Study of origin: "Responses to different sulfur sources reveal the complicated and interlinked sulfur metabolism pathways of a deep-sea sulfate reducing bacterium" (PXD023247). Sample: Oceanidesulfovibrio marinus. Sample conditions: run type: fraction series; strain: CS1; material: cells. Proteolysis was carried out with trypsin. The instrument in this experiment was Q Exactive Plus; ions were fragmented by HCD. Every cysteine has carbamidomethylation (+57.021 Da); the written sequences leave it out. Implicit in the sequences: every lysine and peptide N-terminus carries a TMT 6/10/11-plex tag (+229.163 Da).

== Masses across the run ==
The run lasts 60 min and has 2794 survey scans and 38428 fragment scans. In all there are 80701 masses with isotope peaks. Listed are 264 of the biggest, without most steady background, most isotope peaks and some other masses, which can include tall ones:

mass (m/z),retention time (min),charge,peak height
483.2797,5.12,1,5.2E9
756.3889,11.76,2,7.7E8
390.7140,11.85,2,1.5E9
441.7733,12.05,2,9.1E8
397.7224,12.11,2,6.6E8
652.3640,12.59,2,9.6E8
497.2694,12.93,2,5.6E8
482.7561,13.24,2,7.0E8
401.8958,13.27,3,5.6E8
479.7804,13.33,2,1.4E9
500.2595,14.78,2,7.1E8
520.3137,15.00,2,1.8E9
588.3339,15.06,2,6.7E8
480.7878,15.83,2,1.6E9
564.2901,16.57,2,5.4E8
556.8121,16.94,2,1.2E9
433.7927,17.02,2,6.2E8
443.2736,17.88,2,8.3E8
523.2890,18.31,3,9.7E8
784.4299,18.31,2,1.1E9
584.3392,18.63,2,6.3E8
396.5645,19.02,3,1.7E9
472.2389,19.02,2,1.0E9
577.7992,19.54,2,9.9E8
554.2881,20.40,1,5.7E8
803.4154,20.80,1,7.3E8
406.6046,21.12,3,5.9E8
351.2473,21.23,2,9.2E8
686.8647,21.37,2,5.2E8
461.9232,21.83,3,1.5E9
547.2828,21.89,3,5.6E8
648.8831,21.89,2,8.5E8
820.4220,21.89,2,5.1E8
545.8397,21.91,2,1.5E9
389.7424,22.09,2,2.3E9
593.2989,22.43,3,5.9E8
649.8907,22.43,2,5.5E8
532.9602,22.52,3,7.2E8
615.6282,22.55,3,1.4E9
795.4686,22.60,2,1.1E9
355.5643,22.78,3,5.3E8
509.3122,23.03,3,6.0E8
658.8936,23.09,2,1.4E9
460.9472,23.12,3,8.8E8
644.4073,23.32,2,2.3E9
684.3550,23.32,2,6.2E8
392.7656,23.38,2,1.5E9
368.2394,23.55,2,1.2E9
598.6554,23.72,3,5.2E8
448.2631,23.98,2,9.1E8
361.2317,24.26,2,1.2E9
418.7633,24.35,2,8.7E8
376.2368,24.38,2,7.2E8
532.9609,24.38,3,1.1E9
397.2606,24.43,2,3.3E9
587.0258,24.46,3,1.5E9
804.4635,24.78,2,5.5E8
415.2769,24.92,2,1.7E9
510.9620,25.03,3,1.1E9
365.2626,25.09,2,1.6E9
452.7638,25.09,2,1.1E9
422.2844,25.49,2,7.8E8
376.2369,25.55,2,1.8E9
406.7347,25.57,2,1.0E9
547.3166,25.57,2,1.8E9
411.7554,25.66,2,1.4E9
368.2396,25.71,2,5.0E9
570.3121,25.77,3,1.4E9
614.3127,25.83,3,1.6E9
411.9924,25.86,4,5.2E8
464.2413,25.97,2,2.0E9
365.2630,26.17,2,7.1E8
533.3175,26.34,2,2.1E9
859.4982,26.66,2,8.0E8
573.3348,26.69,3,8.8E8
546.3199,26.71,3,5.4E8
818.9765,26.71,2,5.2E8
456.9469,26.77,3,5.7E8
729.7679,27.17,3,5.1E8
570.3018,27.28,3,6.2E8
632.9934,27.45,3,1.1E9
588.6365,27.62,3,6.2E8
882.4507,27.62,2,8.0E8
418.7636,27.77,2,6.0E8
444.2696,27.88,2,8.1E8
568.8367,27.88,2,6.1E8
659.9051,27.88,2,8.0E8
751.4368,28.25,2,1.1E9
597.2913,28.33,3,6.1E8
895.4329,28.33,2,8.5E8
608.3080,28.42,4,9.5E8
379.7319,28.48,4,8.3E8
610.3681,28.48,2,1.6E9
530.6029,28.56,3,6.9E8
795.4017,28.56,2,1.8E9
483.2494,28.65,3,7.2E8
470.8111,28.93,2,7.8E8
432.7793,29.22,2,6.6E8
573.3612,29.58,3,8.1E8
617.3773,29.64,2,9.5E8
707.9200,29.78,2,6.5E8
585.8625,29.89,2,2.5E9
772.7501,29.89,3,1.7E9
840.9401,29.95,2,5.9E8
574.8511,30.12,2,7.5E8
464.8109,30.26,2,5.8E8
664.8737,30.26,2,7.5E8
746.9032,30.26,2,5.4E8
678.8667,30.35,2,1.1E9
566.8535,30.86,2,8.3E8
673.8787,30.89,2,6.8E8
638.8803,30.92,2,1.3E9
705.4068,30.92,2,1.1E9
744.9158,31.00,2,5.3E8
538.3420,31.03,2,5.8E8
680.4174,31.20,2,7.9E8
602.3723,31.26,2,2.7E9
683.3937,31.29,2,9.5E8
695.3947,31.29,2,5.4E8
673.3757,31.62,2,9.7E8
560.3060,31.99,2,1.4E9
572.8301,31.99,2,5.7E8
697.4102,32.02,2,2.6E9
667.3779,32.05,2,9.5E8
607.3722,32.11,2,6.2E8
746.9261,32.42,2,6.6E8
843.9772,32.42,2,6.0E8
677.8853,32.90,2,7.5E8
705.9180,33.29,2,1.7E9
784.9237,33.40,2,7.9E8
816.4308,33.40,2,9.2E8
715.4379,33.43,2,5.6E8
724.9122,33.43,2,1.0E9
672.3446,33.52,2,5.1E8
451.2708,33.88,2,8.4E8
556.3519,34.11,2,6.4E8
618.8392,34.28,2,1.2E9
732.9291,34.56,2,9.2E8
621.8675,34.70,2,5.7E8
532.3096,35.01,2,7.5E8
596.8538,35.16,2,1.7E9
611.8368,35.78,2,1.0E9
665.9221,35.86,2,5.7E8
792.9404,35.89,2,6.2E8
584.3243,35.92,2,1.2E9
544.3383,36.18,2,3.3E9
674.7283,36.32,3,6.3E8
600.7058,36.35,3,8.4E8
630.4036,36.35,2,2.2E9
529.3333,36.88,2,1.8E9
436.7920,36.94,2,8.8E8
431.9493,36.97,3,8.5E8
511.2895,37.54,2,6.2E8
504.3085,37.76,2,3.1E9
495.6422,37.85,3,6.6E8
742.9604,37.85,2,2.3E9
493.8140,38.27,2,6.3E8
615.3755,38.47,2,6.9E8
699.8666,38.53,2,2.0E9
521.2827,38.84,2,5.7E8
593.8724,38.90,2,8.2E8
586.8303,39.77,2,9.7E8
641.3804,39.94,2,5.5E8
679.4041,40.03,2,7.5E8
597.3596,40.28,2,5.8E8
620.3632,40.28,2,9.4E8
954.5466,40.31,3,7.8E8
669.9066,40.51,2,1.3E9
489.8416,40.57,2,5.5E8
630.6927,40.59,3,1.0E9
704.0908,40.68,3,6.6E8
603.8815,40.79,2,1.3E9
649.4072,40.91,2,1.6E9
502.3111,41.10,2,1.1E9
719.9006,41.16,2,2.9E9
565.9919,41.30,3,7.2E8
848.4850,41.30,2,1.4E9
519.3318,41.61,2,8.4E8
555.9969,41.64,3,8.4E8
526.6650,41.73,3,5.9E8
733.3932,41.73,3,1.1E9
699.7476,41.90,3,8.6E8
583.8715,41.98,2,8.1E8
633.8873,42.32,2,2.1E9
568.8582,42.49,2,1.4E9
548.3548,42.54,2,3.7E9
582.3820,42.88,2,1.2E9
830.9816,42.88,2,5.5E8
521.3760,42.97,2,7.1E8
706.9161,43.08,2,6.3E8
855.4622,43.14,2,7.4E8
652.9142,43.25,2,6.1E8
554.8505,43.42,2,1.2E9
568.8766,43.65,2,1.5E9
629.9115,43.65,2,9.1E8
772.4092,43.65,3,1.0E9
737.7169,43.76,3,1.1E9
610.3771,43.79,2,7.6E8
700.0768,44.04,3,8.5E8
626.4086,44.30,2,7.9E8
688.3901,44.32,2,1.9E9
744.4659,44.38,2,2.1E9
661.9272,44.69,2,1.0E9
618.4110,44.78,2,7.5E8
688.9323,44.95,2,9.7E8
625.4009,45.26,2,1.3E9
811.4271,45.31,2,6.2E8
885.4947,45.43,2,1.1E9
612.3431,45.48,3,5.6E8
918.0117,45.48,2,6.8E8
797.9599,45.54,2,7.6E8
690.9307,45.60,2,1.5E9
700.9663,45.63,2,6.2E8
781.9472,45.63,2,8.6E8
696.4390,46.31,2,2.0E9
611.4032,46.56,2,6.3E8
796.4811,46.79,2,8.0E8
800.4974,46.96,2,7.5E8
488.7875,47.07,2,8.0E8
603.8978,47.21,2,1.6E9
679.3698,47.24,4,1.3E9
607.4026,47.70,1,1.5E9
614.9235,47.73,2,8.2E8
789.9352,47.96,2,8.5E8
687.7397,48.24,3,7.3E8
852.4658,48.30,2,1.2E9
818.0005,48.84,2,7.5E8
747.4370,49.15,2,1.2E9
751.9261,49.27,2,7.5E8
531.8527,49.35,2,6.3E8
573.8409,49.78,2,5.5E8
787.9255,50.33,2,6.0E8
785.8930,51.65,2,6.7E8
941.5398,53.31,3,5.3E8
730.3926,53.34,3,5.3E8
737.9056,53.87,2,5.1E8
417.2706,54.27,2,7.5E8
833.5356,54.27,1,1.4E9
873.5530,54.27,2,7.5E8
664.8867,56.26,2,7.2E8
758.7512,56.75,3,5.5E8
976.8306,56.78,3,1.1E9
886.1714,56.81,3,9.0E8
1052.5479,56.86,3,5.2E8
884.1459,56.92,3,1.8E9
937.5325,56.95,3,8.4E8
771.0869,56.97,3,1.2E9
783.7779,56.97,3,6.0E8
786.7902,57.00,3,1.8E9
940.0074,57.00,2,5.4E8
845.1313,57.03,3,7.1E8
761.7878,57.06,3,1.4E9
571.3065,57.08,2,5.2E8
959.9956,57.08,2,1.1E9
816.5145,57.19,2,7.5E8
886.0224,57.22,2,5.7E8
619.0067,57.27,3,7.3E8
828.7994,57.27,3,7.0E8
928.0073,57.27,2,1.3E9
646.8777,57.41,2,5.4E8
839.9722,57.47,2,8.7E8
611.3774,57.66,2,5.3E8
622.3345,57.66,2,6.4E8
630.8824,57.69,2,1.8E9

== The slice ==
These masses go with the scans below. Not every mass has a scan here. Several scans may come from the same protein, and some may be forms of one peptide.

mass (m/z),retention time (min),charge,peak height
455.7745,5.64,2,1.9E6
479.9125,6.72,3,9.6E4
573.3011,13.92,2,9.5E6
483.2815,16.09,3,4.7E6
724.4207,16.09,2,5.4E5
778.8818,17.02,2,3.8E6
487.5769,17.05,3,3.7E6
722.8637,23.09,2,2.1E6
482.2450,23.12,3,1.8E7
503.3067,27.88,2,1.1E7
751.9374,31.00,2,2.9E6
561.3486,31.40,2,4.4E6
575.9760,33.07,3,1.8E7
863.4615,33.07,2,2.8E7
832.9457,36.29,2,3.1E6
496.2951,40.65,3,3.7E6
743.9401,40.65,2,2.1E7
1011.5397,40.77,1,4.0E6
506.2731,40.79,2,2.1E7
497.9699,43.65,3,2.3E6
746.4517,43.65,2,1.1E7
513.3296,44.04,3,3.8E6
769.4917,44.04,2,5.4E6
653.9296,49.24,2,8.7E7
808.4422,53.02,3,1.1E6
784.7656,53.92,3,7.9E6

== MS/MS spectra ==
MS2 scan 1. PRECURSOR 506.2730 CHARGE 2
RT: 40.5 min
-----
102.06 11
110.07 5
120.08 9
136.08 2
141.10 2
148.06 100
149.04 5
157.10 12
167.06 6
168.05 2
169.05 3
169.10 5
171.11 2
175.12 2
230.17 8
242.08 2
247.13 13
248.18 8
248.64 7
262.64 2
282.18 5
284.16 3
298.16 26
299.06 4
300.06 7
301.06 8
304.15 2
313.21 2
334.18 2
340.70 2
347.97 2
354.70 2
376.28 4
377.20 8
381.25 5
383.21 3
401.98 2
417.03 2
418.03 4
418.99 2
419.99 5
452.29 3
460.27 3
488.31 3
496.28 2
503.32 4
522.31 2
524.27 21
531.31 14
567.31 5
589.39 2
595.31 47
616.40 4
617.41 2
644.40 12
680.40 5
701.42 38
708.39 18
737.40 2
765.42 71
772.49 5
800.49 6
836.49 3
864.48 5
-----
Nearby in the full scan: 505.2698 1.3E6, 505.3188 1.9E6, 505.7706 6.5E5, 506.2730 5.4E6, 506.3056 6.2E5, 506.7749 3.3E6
Proposed peptide: M[Oxidation]FAIGVE (prob. 0.99)
Fragment matches: immonium E at 102.06 | immonium F at 120.08 | y1+ at 148.06 | internal-GV at 157.10 | internal-IG at 171.11 | cleaved tag at 230.17 | y2+ at 247.13 | y3+ at 304.15 | b1+ at 377.20 | b2-CH4SO+ at 460.27 | a2+ at 496.28 | b2+ at 524.27 | b3-CH4SO+ at 531.31 | a3+ at 567.31 | b3+ at 595.31 | b4-CH4SO+ at 644.40 | a4+ at 680.40 | b5-CH4SO+ at 701.42 | b4+ at 708.39 | b5+ at 765.42 | b6-CH4SO+ at 800.49 | a6+ at 836.49 | b6+ at 864.48

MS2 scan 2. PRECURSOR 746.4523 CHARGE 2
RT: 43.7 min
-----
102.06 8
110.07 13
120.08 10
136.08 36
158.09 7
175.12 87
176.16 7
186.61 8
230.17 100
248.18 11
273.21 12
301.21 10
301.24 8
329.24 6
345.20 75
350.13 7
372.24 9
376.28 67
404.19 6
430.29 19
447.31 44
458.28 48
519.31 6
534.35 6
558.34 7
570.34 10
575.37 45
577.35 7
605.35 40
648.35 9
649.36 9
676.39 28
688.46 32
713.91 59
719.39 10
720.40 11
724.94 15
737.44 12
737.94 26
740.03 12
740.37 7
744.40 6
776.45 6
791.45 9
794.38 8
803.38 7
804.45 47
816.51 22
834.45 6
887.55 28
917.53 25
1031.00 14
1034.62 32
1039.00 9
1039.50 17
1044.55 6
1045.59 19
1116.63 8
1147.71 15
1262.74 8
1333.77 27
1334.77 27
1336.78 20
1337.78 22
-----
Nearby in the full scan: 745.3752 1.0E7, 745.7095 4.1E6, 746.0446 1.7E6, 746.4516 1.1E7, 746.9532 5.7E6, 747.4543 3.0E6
Proposed peptide: DIFAQIQAK (prob. 0.99)
Fragment matches: immonium F at 120.08 | cleaved tag at 230.17 | b1+ at 345.20 | y1+ at 376.28 | a2+ at 430.29 | y2+ at 447.31 | b2+ at 458.28 | y3-NH3+ at 558.34 | y3+ at 575.37 | a3+ at 577.35 | b3+ at 605.35 | b4+ at 676.39 | y4+ at 688.46 | p-H2O++ at 737.44 | p-NH3++ at 737.94 | a5+ at 776.45 | b5+ at 804.45 | y5+ at 816.51 | y6+ at 887.55 | b6+ at 917.53 | y7+ at 1034.62 | b7+ at 1045.59 | b8+ at 1116.63 | y8+ at 1147.71

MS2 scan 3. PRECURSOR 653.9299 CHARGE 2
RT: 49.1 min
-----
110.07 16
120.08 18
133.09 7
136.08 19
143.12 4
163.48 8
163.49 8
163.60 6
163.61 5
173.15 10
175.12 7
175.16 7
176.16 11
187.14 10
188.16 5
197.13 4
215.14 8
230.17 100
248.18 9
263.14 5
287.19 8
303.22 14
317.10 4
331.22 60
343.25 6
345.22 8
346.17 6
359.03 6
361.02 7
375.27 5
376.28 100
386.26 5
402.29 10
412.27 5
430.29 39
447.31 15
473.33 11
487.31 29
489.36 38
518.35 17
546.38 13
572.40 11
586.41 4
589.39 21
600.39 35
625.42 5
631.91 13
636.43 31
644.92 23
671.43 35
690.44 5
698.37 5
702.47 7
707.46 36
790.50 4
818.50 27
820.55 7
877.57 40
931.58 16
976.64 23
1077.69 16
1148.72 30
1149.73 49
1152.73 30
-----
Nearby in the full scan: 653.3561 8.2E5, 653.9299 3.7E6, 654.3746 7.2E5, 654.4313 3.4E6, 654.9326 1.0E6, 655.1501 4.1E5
Proposed peptide: TVGLAFLK (prob. 0.99)
Fragment matches: immonium F at 120.08 | cleaved tag at 230.17 | a1+ at 303.22 | b1+ at 331.22 | y1+ at 376.28 | a2+ at 402.29 | b2-H2O+ at 412.27 | b2+ at 430.29 | b3+ at 487.31 | y2+ at 489.36 | a4+ at 572.40 | b4+ at 600.39 | y3+ at 636.43 | p-H2O++ at 644.92 | b5+ at 671.43 | y4-NH3+ at 690.44 | y4+ at 707.46 | a6+ at 790.50 | b6+ at 818.50 | y5+ at 820.55 | y6+ at 877.57 | b7+ at 931.58 | y7+ at 976.64

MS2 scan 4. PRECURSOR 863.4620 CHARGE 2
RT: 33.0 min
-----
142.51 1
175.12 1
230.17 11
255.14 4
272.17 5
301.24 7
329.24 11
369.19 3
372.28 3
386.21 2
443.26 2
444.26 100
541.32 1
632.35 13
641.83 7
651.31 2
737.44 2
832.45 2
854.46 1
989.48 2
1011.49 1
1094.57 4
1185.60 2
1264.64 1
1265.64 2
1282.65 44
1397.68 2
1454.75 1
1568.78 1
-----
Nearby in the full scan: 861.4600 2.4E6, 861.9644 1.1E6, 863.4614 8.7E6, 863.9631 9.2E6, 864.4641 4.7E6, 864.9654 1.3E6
Proposed peptide: VDPPVGQGDFVNPR (prob. 0.99)
Fragment matches: y1+ at 175.12 | cleaved tag at 230.17 | y2-NH3+ at 255.14 | y2+ at 272.17 | a1+ at 301.24 | b1+ at 329.24 | y3-NH3+ at 369.19 | y3+ at 386.21 | b2+ at 444.26 | b3+ at 541.32 | y5+ at 632.35 | y12++ at 641.83 | b5+ at 737.44 | p-H2O++ at 854.46 | y9+ at 989.48 | b9+ at 1094.57 | y11+ at 1185.60 | y12-H2O+ at 1264.64 | y12+ at 1282.65 | y13+ at 1397.68 | b12+ at 1454.75

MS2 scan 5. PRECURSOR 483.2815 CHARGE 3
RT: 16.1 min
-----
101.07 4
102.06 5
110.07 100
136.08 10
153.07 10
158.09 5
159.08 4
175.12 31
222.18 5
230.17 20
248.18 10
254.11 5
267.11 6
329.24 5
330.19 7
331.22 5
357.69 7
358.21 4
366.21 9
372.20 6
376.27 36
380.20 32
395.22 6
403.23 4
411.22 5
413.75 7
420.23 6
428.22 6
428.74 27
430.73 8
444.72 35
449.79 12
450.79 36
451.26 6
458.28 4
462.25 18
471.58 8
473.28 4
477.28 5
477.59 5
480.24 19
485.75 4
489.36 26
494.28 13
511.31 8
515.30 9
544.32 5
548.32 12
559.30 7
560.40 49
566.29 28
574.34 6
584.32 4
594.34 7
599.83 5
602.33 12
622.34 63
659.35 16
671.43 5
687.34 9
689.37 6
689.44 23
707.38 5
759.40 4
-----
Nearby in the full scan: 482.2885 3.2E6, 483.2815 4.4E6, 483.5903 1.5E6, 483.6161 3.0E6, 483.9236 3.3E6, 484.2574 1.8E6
Proposed peptide: TYQHEALK (prob. 0.99)
Fragment matches: immonium Q at 101.07 | immonium E at 102.06 | immonium H at 110.07 | immonium Y at 136.08 | cleaved tag at 230.17 | internal-HE at 267.11 | b1+ at 331.22 | y1+ at 376.27 | b4++ at 380.20 | y5++ at 413.75 | b5++ at 444.72 | p-H2O+++ at 477.28 | b6++ at 480.24 | y2+ at 489.36 | b2+ at 494.28 | y3+ at 560.40 | a3+ at 594.34 | b3+ at 622.34 | y4-H2O+ at 671.43 | y4+ at 689.44 | b4+ at 759.40

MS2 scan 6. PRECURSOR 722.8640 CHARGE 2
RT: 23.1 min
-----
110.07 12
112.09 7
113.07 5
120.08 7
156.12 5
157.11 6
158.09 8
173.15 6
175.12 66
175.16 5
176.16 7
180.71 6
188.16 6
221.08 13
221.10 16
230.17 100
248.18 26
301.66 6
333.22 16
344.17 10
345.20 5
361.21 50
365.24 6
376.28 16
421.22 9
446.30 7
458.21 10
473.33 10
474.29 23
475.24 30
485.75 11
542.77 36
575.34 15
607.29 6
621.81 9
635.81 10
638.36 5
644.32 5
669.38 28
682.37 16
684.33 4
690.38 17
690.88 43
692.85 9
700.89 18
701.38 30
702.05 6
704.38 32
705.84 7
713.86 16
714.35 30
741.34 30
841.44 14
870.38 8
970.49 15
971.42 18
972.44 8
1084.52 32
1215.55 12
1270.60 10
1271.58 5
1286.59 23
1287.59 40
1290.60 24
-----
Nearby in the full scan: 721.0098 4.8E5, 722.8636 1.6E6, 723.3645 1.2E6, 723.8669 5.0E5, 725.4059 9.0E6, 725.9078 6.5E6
Proposed peptide: MLTEHENWR (prob. 0.99)
Fragment matches: immonium H at 110.07 | immonium R-NH3 at 112.09 | y1-H2O+ at 157.11 | y1-NH3+ at 158.09 | y1+ at 175.12 | cleaved tag at 230.17 | a1+ at 333.22 | y2-NH3+ at 344.17 | b1+ at 361.21 | b5++ at 421.22 | a2+ at 446.30 | y3-NH3+ at 458.21 | b2+ at 474.29 | y3+ at 475.24 | b6++ at 485.75 | b7++ at 542.77 | b3+ at 575.34 | b8++ at 635.81 | b4+ at 704.38 | p-H2O++ at 713.86 | p-NH3++ at 714.35 | y5+ at 741.34 | b5+ at 841.44 | y6+ at 870.38 | b6+ at 970.49 | b7+ at 1084.52 | b8+ at 1270.60

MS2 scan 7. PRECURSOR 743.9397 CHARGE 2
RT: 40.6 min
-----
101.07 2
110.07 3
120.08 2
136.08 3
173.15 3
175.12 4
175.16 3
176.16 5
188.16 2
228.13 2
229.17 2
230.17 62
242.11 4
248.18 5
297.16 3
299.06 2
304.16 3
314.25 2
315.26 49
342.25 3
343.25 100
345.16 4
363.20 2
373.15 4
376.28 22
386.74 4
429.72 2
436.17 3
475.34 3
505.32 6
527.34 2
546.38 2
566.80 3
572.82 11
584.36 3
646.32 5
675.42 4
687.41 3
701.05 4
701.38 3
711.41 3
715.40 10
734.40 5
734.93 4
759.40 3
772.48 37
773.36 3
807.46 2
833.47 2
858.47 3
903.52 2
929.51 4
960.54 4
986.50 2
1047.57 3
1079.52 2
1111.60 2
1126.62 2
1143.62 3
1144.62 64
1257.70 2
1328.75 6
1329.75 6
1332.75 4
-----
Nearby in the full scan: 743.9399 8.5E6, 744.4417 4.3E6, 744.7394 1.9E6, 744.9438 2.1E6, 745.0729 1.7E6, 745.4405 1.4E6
Proposed peptide: IPSGMPGLEK (prob. 0.99)
Fragment matches: cleaved tag at 230.17 | internal-PSG at 242.11 | a1+ at 315.26 | b1+ at 343.25 | internal-PSGM at 373.15 | y1+ at 376.28 | y5++ at 386.74 | y2+ at 505.32 | b3+ at 527.34 | y9++ at 572.82 | b4+ at 584.36 | y4+ at 675.42 | a5+ at 687.41 | b5+ at 715.40 | p-H2O++ at 734.93 | y5+ at 772.48 | y6+ at 903.52 | y7+ at 960.54 | y8+ at 1047.57 | b9+ at 1111.60 | y9-H2O+ at 1126.62 | y9+ at 1144.62

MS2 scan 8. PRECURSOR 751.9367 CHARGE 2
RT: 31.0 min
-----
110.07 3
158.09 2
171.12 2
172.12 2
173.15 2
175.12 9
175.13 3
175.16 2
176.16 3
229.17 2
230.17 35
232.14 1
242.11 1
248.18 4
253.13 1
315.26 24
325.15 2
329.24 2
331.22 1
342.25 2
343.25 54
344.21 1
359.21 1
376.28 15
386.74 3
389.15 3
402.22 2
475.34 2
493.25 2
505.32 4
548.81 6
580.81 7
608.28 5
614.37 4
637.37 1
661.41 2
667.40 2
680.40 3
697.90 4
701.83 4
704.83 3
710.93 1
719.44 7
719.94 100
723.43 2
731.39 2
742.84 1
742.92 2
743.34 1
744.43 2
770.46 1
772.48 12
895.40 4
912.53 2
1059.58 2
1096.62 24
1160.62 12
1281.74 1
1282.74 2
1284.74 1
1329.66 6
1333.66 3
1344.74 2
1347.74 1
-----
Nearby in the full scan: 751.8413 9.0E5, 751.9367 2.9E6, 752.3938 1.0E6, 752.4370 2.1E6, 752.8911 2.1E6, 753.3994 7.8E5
Compared with scan 7, this peptide measures about 15.99 Da heavier. Shared peaks include that scan's b1+, y1+, y2+, y5+ and y5++. Moved by the same mass, divided by the ion's charge: that scan's b5+ to 731.39, y9+ to 1160.62, y9++ to 580.81.
Proposed peptide: IPSGM[Oxidation]PGLEK (prob. 0.90)
Fragment matches: cleaved tag at 230.17 | internal-PSG at 242.11 | a1+ at 315.26 | b1+ at 343.25 | y1+ at 376.28 | y5++ at 386.74 | internal-PSGM[Oxidation] at 389.15 | y2+ at 505.32 | y9-CH4SO++ at 548.81 | y9++ at 580.81 | b5-CH4SO+ at 667.40 | p-CH4SO++ at 719.94 | b5+ at 731.39 | p-H2O++ at 742.92 | y5+ at 772.48 | y7-CH4SO+ at 912.53 | y9-CH4SO+ at 1096.62 | y9+ at 1160.62

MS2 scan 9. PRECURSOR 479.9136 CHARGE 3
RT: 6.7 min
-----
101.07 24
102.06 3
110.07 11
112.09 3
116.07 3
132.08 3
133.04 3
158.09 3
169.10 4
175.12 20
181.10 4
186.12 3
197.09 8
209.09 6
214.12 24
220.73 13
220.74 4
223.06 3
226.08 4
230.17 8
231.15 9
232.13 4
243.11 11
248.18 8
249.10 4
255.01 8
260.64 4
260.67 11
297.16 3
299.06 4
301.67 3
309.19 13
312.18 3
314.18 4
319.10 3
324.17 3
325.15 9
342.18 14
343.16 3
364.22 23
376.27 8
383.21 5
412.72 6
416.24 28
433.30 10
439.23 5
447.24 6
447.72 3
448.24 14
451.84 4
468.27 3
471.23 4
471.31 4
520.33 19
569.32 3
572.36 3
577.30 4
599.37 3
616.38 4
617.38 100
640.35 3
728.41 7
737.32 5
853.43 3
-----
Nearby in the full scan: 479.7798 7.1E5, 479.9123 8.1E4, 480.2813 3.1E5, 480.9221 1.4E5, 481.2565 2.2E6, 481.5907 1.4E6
Proposed peptide: AIGTECGHAHR (prob. 0.90)
Fragment matches: immonium E at 102.06 | immonium H at 110.07 | immonium R-NH3 at 112.09 | immonium C(cam) at 133.04 | y1-NH3+ at 158.09 | y1+ at 175.12 | cleaved tag at 230.17 | y4++ at 260.64 | y2+ at 312.18 | y3+ at 383.21 | b3+ at 471.31 | b4+ at 572.36 | y5+ at 577.30 | y6+ at 737.32

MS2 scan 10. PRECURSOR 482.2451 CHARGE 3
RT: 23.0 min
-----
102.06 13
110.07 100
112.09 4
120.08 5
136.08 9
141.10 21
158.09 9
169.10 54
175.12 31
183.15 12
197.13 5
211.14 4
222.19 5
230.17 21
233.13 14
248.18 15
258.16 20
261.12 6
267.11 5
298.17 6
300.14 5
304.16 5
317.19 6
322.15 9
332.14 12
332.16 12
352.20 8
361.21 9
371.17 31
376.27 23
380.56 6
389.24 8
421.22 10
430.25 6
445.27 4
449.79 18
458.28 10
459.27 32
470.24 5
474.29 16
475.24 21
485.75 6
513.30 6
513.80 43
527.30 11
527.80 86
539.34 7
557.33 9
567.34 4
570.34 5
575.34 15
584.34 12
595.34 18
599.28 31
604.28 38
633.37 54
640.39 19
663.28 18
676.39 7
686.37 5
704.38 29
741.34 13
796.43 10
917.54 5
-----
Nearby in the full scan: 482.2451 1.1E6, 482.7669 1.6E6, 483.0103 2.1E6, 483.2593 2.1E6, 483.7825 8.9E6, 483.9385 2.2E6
The same neutral mass as scan 6, at another charge and at about the same time. Recurring here: scan 6's b2+, b3+, b4+, b5++, b6++, y1+, y3+ and y5+.
Proposed peptide: MLTEHENWR (prob. 0.99)
Fragment matches: immonium E at 102.06 | immonium H at 110.07 | immonium R-NH3 at 112.09 | y1-NH3+ at 158.09 | y1+ at 175.12 | cleaved tag at 230.17 | b1+ at 361.21 | y5++ at 371.17 | b5++ at 421.22 | b2+ at 474.29 | y3+ at 475.24 | b6++ at 485.75 | b3-H2O+ at 557.33 | b3+ at 575.34 | y4+ at 604.28 | a4+ at 676.39 | b4-H2O+ at 686.37 | b4+ at 704.38 | y5+ at 741.34

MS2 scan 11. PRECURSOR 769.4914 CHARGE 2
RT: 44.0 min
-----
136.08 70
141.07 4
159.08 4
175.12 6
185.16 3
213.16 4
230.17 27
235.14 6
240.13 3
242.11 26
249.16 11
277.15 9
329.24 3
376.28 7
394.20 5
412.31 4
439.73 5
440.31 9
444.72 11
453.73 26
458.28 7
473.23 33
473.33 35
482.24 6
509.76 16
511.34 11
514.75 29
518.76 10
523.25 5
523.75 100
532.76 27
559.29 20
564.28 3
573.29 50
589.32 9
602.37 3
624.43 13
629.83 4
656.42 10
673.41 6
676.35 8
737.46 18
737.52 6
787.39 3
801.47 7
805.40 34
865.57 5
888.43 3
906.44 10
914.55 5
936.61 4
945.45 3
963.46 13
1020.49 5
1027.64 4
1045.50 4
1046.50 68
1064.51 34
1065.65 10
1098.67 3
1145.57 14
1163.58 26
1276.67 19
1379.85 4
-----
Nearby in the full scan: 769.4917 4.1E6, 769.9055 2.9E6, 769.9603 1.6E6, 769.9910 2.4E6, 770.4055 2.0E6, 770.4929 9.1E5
Proposed peptide: PIALIQAEPK (prob. 0.90)
Fragment matches: cleaved tag at 230.17 | y1+ at 376.28 | a2+ at 412.31 | b2+ at 440.31 | y2+ at 473.33 | b3+ at 511.34 | y3+ at 602.37 | b4+ at 624.43 | y4+ at 673.41 | b5+ at 737.52 | y5+ at 801.47 | b6+ at 865.57 | y6+ at 914.55 | b7+ at 936.61 | y7+ at 1027.64 | b8+ at 1065.65 | y8+ at 1098.67

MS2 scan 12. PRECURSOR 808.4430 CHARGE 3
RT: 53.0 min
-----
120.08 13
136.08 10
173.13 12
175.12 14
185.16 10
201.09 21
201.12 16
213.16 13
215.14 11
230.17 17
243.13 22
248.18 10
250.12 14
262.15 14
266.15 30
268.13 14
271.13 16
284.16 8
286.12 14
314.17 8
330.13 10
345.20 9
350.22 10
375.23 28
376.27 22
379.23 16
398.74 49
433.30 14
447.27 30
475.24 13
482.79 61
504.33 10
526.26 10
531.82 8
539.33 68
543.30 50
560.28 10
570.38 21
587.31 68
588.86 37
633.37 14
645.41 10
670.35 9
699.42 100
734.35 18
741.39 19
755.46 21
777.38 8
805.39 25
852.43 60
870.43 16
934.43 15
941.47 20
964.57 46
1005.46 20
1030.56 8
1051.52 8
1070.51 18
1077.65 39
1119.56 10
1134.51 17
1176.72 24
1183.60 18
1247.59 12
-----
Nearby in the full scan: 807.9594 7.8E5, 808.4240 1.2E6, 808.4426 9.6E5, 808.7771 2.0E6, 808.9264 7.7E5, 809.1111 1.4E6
Proposed peptide: VLQEPPALVLEAEAM[Oxidation]PDLSR (prob. 0.99)
Fragment matches: y1+ at 175.12 | cleaved tag at 230.17 | y2+ at 262.15 | internal-PPA at 266.15 | internal-LEA at 314.17 | internal-EAE at 330.13 | y3+ at 375.23 | internal-PPAL at 379.23 | b3+ at 570.38 | y5+ at 587.31 | y6-CH4SO+ at 670.35 | b4+ at 699.42 | y6+ at 734.35 | y7-CH4SO+ at 741.39 | y7+ at 805.39 | y8-CH4SO+ at 870.43 | y8+ at 934.43 | y9-CH4SO+ at 941.47 | b7+ at 964.57 | y9+ at 1005.46 | y10-CH4SO+ at 1070.51 | b8+ at 1077.65 | y10+ at 1134.51 | b9+ at 1176.72 | y11-CH4SO+ at 1183.60 | y11+ at 1247.59

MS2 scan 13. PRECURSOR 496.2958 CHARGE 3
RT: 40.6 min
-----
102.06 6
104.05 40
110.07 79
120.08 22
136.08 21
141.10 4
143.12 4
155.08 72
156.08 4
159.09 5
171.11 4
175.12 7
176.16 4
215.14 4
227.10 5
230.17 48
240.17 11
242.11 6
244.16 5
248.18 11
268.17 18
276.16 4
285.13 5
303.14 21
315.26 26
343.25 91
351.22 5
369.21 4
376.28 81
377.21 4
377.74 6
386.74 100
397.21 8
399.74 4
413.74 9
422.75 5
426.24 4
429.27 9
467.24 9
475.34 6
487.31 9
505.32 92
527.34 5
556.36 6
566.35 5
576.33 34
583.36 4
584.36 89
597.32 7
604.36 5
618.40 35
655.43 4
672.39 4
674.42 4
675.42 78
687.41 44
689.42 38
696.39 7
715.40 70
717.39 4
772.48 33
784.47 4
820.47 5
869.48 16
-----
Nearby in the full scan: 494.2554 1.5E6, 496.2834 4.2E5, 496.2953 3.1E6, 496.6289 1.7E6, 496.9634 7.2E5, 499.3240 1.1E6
The same neutral mass as scan 7, in a different charge state and at about the same time. Shared peaks include that scan's b3+, b4+, b5+, y1+, y2+, y4+, y5+ and y5++.
Proposed peptide: IPSGMPGLEK (prob. 0.99)
Fragment matches: immonium E at 102.06 | immonium M at 104.05 | internal-GL-CO at 143.12 | internal-PG at 155.08 | internal-GL at 171.11 | cleaved tag at 230.17 | internal-PSG at 242.11 | y2-H2O++ at 244.16 | internal-PGL at 268.17 | a1+ at 315.26 | b1+ at 343.25 | y1+ at 376.28 | y5-H2O++ at 377.74 | y5++ at 386.74 | internal-PGLE at 397.21 | y2-H2O+ at 487.31 | y2+ at 505.32 | b3+ at 527.34 | a4+ at 556.36 | b4-H2O+ at 566.35 | b4+ at 584.36 | y3+ at 618.40 | y4+ at 675.42 | a5+ at 687.41 | b5+ at 715.40 | y5+ at 772.48 | b7+ at 869.48

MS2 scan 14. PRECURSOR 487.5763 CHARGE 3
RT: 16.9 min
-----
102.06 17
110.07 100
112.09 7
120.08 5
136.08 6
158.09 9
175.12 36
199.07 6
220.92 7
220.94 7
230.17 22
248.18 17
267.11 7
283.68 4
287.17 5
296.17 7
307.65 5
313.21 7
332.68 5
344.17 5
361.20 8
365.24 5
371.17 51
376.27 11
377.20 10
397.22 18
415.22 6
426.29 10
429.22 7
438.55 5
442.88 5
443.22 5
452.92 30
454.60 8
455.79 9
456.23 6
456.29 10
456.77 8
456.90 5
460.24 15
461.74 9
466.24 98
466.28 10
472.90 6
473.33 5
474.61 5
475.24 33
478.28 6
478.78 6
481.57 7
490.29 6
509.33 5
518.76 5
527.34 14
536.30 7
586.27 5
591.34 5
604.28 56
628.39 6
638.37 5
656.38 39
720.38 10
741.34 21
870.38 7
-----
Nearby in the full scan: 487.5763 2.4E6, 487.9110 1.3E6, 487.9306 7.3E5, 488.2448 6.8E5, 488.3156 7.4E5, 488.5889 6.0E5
Relative to scan 10, the neutral mass is about 15.99 Da heavier. The peaks in common include scan 10's y1+, y3+, y4+, y5+ and y5++. Moved by the same mass, divided by the ion's charge: scan 10's b1+ to 377.20, b2+ to 490.29, b3+ to 591.34, b4+ to 720.38, b5++ to 429.22.
Proposed peptide: M[Oxidation]LTEHENWR (prob. 0.99)
Fragment matches: immonium E at 102.06 | immonium H at 110.07 | immonium R-NH3 at 112.09 | y1-NH3+ at 158.09 | y1+ at 175.12 | cleaved tag at 230.17 | internal-EH at 267.11 | y2-NH3+ at 344.17 | y2+ at 361.20 | y5++ at 371.17 | b1+ at 377.20 | b2-CH4SO+ at 426.29 | b5++ at 429.22 | p-CH4SO+++ at 466.24 | y3+ at 475.24 | p-H2O+++ at 481.57 | b2+ at 490.29 | b3-CH4SO+ at 527.34 | y4-H2O+ at 586.27 | b3+ at 591.34 | y4+ at 604.28 | b4-CH4SO+ at 656.38 | b4+ at 720.38 | y5+ at 741.34 | y6+ at 870.38

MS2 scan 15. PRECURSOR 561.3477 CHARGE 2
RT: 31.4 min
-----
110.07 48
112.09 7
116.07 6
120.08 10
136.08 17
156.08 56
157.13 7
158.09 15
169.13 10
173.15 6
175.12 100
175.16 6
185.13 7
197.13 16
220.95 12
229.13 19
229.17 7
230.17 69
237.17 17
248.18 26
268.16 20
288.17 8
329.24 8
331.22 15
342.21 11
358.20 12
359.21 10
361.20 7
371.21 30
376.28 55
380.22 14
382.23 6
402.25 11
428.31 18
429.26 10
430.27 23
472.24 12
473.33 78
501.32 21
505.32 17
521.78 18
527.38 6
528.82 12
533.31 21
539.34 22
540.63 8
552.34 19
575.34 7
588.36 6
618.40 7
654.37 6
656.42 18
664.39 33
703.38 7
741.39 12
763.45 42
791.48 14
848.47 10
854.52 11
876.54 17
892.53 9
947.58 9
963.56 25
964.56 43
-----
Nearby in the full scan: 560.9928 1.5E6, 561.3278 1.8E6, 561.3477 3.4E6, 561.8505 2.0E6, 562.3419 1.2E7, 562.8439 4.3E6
Proposed peptide: TAVYVLAR (prob. 0.99)
Fragment matches: immonium R-NH3 at 112.09 | immonium Y at 136.08 | y1-NH3+ at 158.09 | y1+ at 175.12 | y2-NH3+ at 229.13 | cleaved tag at 230.17 | b1+ at 331.22 | y3-NH3+ at 342.21 | b2+ at 402.25 | a3+ at 473.33 | b3+ at 501.32 | p-H2O++ at 552.34 | b4+ at 664.39 | b5+ at 763.45 | y7+ at 791.48 | b6+ at 876.54 | b7+ at 947.58

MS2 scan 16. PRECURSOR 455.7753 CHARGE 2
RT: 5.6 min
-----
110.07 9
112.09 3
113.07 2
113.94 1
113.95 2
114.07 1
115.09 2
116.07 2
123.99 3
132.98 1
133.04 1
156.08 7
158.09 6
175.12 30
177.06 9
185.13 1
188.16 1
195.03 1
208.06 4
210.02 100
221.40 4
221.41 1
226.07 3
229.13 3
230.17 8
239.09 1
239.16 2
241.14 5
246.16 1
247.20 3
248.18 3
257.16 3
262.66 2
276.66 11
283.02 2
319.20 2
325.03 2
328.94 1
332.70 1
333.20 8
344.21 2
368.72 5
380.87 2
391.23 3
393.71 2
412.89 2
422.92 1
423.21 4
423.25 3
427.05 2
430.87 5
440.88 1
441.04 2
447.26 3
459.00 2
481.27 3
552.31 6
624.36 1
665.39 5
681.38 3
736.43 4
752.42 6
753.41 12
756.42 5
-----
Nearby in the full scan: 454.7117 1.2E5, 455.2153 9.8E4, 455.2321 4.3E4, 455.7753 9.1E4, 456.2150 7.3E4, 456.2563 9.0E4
Proposed peptide: GGHALAR (prob. 0.98)
Fragment matches: immonium H at 110.07 | immonium R-NH3 at 112.09 | y1-NH3+ at 158.09 | y1+ at 175.12 | y2-NH3+ at 229.13 | cleaved tag at 230.17 | y2+ at 246.16 | b4++ at 276.66 | b5++ at 333.20 | b2+ at 344.21 | b6++ at 368.72 | p-NH3++ at 447.26 | b3+ at 481.27 | b4+ at 552.31 | y6+ at 624.36 | b5+ at 665.39 | b6+ at 736.43

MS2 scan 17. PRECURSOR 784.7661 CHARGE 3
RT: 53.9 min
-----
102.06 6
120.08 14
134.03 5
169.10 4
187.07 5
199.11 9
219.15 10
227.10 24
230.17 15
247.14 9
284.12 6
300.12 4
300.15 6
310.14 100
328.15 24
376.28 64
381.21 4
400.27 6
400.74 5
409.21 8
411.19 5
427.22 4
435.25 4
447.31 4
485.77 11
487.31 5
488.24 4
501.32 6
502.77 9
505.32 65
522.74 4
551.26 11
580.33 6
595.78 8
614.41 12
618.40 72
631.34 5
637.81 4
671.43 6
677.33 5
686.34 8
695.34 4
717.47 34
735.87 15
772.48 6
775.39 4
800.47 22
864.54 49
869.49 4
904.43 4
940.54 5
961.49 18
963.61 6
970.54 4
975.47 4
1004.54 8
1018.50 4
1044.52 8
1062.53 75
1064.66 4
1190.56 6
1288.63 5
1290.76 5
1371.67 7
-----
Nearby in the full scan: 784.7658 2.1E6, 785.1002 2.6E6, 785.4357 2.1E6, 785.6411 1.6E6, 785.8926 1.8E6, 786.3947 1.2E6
Proposed peptide: not identified
Several fragments fit a peptide of similar m/z: ALDMDEASGALISSVMEGEPAANAGM[Oxidation]K (4+, m/z 785.64): y1+ at 376.28 | y3+ at 580.33 | b5+ at 775.39 | b6+ at 904.43 | b7+ at 975.47 | y8+ at 1004.54 | b10+ at 1190.56

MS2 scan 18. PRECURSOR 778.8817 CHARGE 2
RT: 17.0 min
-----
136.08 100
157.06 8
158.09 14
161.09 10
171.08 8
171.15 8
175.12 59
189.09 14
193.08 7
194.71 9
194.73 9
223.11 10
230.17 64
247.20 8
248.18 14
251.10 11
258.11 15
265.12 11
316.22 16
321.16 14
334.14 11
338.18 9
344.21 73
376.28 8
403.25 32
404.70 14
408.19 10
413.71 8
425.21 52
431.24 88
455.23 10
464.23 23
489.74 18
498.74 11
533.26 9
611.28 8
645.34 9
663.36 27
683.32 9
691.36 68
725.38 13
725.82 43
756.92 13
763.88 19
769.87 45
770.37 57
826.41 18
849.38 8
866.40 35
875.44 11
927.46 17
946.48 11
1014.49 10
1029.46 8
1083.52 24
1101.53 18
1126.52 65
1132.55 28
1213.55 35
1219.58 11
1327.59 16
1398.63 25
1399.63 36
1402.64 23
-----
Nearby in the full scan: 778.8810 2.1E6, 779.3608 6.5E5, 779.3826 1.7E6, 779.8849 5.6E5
Proposed peptide: NSPYPSAGESYR (prob. 0.99)
Fragment matches: immonium Y at 136.08 | y1-NH3+ at 158.09 | y1+ at 175.12 | internal-SY-CO at 223.11 | cleaved tag at 230.17 | internal-SY at 251.10 | internal-AGE at 258.11 | a1+ at 316.22 | y2-NH3+ at 321.16 | y2+ at 338.18 | b1+ at 344.21 | a2+ at 403.25 | y3-NH3+ at 408.19 | y3+ at 425.21 | b2+ at 431.24 | y5+ at 611.28 | b4+ at 691.36 | p-H2O++ at 769.87 | p-NH3++ at 770.37 | y8-NH3+ at 849.38 | y8+ at 866.40 | b6+ at 875.44 | b7+ at 946.48 | y9+ at 1029.46 | y10+ at 1126.52 | b9+ at 1132.55 | y11+ at 1213.55 | b10+ at 1219.58

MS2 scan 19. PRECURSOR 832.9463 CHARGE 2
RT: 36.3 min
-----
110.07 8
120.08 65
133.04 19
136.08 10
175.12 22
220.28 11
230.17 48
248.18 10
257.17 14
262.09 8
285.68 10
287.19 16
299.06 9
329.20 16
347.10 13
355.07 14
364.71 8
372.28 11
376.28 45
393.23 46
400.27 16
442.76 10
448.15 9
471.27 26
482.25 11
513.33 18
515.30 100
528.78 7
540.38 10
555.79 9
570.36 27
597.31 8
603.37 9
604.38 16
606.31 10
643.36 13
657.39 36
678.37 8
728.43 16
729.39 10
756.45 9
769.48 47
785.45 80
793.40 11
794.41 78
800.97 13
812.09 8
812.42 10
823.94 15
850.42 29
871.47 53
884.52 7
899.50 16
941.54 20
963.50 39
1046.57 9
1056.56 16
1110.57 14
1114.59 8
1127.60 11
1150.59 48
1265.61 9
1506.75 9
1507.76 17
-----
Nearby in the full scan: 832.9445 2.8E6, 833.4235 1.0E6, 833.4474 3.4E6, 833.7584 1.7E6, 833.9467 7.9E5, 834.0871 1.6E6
Proposed peptide: GIDGALDGSVYGVGR (prob. 0.99)
Fragment matches: immonium Y at 136.08 | y1+ at 175.12 | cleaved tag at 230.17 | b1+ at 287.19 | a2+ at 372.28 | b2+ at 400.27 | b3+ at 515.30 | b5+ at 643.36 | b6+ at 756.45 | y8+ at 794.41 | p-H2O++ at 823.94 | b7+ at 871.47 | b10+ at 1114.59 | y12+ at 1150.59 | y13+ at 1265.61

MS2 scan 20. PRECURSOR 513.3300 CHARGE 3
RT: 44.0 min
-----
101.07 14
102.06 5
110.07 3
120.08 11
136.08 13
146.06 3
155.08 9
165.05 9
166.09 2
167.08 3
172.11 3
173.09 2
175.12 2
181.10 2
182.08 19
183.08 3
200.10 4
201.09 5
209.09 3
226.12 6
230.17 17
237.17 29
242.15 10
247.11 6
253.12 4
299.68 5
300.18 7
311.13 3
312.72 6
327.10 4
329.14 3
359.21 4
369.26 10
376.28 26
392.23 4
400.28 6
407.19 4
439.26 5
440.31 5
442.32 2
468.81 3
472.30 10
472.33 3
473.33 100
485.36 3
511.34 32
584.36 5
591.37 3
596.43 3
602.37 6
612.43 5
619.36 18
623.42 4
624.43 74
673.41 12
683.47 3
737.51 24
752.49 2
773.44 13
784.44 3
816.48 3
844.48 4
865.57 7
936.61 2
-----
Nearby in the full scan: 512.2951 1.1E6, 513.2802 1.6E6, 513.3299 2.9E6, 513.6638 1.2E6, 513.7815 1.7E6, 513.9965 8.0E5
Same neutral mass as scan 11, at another charge and at about the same time. The peaks in common include scan 11's b4+, b5+, b6+, b7+, y1+, y2+, y3+ and y4+.
Proposed peptide: PIALIQAEPK (prob. 0.99)
Fragment matches: immonium Q at 101.07 | immonium E at 102.06 | internal-QA-CO at 172.11 | internal-AE-CO at 173.09 | internal-AE-H2O at 183.08 | internal-QA at 200.10 | internal-AE at 201.09 | cleaved tag at 230.17 | y2++ at 237.17 | internal-IQ at 242.15 | internal-QAE-H2O at 311.13 | internal-QAE at 329.14 | y1+ at 376.28 | y5-H2O++ at 392.23 | b2+ at 440.31 | y2+ at 473.33 | b3+ at 511.34 | y3-H2O+ at 584.36 | a4+ at 596.43 | y3+ at 602.37 | b4+ at 624.43 | y4+ at 673.41 | b5+ at 737.51 | y5-NH3+ at 784.44 | b6+ at 865.57 | b7+ at 936.61

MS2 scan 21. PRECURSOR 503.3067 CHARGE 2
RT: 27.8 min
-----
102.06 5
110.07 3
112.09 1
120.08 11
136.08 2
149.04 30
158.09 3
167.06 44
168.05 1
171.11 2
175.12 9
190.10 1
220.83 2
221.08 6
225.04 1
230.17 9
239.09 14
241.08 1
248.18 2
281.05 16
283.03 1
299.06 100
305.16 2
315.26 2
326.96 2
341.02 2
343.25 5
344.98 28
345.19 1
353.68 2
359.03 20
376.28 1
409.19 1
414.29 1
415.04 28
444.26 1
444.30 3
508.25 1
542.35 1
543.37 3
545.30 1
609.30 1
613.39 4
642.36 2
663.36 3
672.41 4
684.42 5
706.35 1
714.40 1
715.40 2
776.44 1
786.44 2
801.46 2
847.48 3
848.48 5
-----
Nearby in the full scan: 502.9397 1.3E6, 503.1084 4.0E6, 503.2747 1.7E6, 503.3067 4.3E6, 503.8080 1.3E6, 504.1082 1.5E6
Proposed peptide: LAAGAAFR (prob. 0.90)
Fragment matches: immonium R-NH3 at 112.09 | immonium F at 120.08 | y1-NH3+ at 158.09 | y1+ at 175.12 | cleaved tag at 230.17 | y2-NH3+ at 305.16 | a1+ at 315.26 | b1+ at 343.25 | b2+ at 414.29 | b4+ at 542.35 | b5+ at 613.39 | y7+ at 663.36 | b6+ at 684.42

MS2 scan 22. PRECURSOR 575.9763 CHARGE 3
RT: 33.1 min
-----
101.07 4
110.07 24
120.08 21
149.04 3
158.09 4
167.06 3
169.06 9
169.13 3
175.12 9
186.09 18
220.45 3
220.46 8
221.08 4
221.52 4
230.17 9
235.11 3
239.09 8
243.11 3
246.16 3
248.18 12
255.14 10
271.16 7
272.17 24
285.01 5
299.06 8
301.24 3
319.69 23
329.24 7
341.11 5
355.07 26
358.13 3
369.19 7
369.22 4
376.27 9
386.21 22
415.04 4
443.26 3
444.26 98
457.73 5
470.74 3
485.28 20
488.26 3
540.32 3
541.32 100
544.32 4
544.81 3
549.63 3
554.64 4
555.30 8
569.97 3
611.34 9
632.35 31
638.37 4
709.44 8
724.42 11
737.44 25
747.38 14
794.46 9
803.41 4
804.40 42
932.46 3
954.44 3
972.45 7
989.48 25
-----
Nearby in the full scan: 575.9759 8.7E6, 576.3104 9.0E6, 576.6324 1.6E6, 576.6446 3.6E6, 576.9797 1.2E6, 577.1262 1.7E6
Same neutral mass as scan 4, in a different charge state and at about the same time. The peaks in common include that scan's b2+, b3+, b5+, y1+, y2+, y3+, y5+ and y9+.
Proposed peptide: VDPPVGQGDFVNPR (prob. 0.99)
Fragment matches: immonium Q at 101.07 | immonium F at 120.08 | y1-NH3+ at 158.09 | y1+ at 175.12 | internal-GQ at 186.09 | cleaved tag at 230.17 | internal-GQG at 243.11 | y2-NH3+ at 255.14 | y2+ at 272.17 | a1+ at 301.24 | b1+ at 329.24 | internal-GQGD at 358.13 | y3-NH3+ at 369.19 | y3+ at 386.21 | b2+ at 444.26 | y8-H2O++ at 457.73 | y4+ at 485.28 | b3+ at 541.32 | p-H2O+++ at 569.97 | y5+ at 632.35 | b4+ at 638.37 | a5+ at 709.44 | b5+ at 737.44 | y6+ at 747.38 | b6+ at 794.46 | y7+ at 804.40 | y8+ at 932.46 | y9-NH3+ at 972.45 | y9+ at 989.48

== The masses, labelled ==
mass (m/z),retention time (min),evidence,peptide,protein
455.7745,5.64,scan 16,GGHALAR,Na(+)/H(+) antiporter subunit D (A0A6P1ZK96)
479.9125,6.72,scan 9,AIGTECGHAHR,(Fe-S)-binding protein (A0A6P1ZM49)
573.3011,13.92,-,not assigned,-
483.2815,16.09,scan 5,TYQHEALK,Restriction endonuclease subunit R (A0ABX6NGR6)
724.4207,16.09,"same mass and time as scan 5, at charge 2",TYQHEALK,Restriction endonuclease subunit R (A0ABX6NGR6)
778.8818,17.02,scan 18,NSPYPSAGESYR,Restriction endonuclease subunit R (A0ABX6NGR6)
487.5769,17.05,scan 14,M[Oxidation]LTEHENWR,Restriction endonuclease subunit R (A0ABX6NGR6)
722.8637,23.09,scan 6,MLTEHENWR,Restriction endonuclease subunit R (A0ABX6NGR6)
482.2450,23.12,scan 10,MLTEHENWR,Restriction endonuclease subunit R (A0ABX6NGR6)
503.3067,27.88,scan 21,LAAGAAFR,Na(+)/H(+) antiporter subunit D (A0A6P1ZK96)
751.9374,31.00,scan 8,IPSGM[Oxidation]PGLEK,Restriction endonuclease subunit R (A0ABX6NGR6)
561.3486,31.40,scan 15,TAVYVLAR,Na(+)/H(+) antiporter subunit D (A0A6P1ZK96)
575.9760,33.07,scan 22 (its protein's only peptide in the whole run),VDPPVGQGDFVNPR,Spore protein YkvP/CgeB glycosyl transferase-like domain-containing protein (A0A6P1ZIG8) (rests on one peptide)
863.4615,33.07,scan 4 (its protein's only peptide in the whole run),VDPPVGQGDFVNPR,Spore protein YkvP/CgeB glycosyl transferase-like domain-containing protein (A0A6P1ZIG8) (rests on one peptide)
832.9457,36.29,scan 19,GIDGALDGSVYGVGR,Na(+)/H(+) antiporter subunit D (A0A6P1ZK96)
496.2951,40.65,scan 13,IPSGMPGLEK,Restriction endonuclease subunit R (A0ABX6NGR6)
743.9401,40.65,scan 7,IPSGMPGLEK,Restriction endonuclease subunit R (A0ABX6NGR6)
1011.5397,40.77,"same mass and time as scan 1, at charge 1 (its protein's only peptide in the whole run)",M[Oxidation]FAIGVE,Lrp/AsnC family transcriptional regulator (A0A6P1ZI76) (rests on one peptide)
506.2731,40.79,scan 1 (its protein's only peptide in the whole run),M[Oxidation]FAIGVE,Lrp/AsnC family transcriptional regulator (A0A6P1ZI76) (rests on one peptide)
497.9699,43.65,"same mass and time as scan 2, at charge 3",DIFAQIQAK,Restriction endonuclease subunit R (A0ABX6NGR6)
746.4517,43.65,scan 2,DIFAQIQAK,Restriction endonuclease subunit R (A0ABX6NGR6)
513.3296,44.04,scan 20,PIALIQAEPK,Restriction endonuclease subunit R (A0ABX6NGR6)
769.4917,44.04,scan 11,PIALIQAEPK,Restriction endonuclease subunit R (A0ABX6NGR6)
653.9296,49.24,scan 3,TVGLAFLK,Na(+)/H(+) antiporter subunit D (A0A6P1ZK96)
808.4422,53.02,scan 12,VLQEPPALVLEAEAM[Oxidation]PDLSR,Restriction endonuclease subunit R (A0ABX6NGR6)
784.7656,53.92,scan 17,not assigned,-

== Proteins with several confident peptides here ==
- Scans 2, 5, 6, 7, 8, 10, 11, 12, 13, 14, 18 and 20: 7 peptides of Restriction endonuclease subunit R (E8L03_10900, A0ABX6NGR6). These scans cover residues 6-13, 183-192, 270-278, 304-313, 468-487, 735-746 and 868-876 of its 878 residues.
- Scans 3, 15, 16, 19 and 21: 5 peptides of Na(+)/H(+) antiporter subunit D (DQK91_03440, A0A6P1ZK96). These scans cover residues 141-148, 230-237, 534-541 and 554-575 of its 603 residues.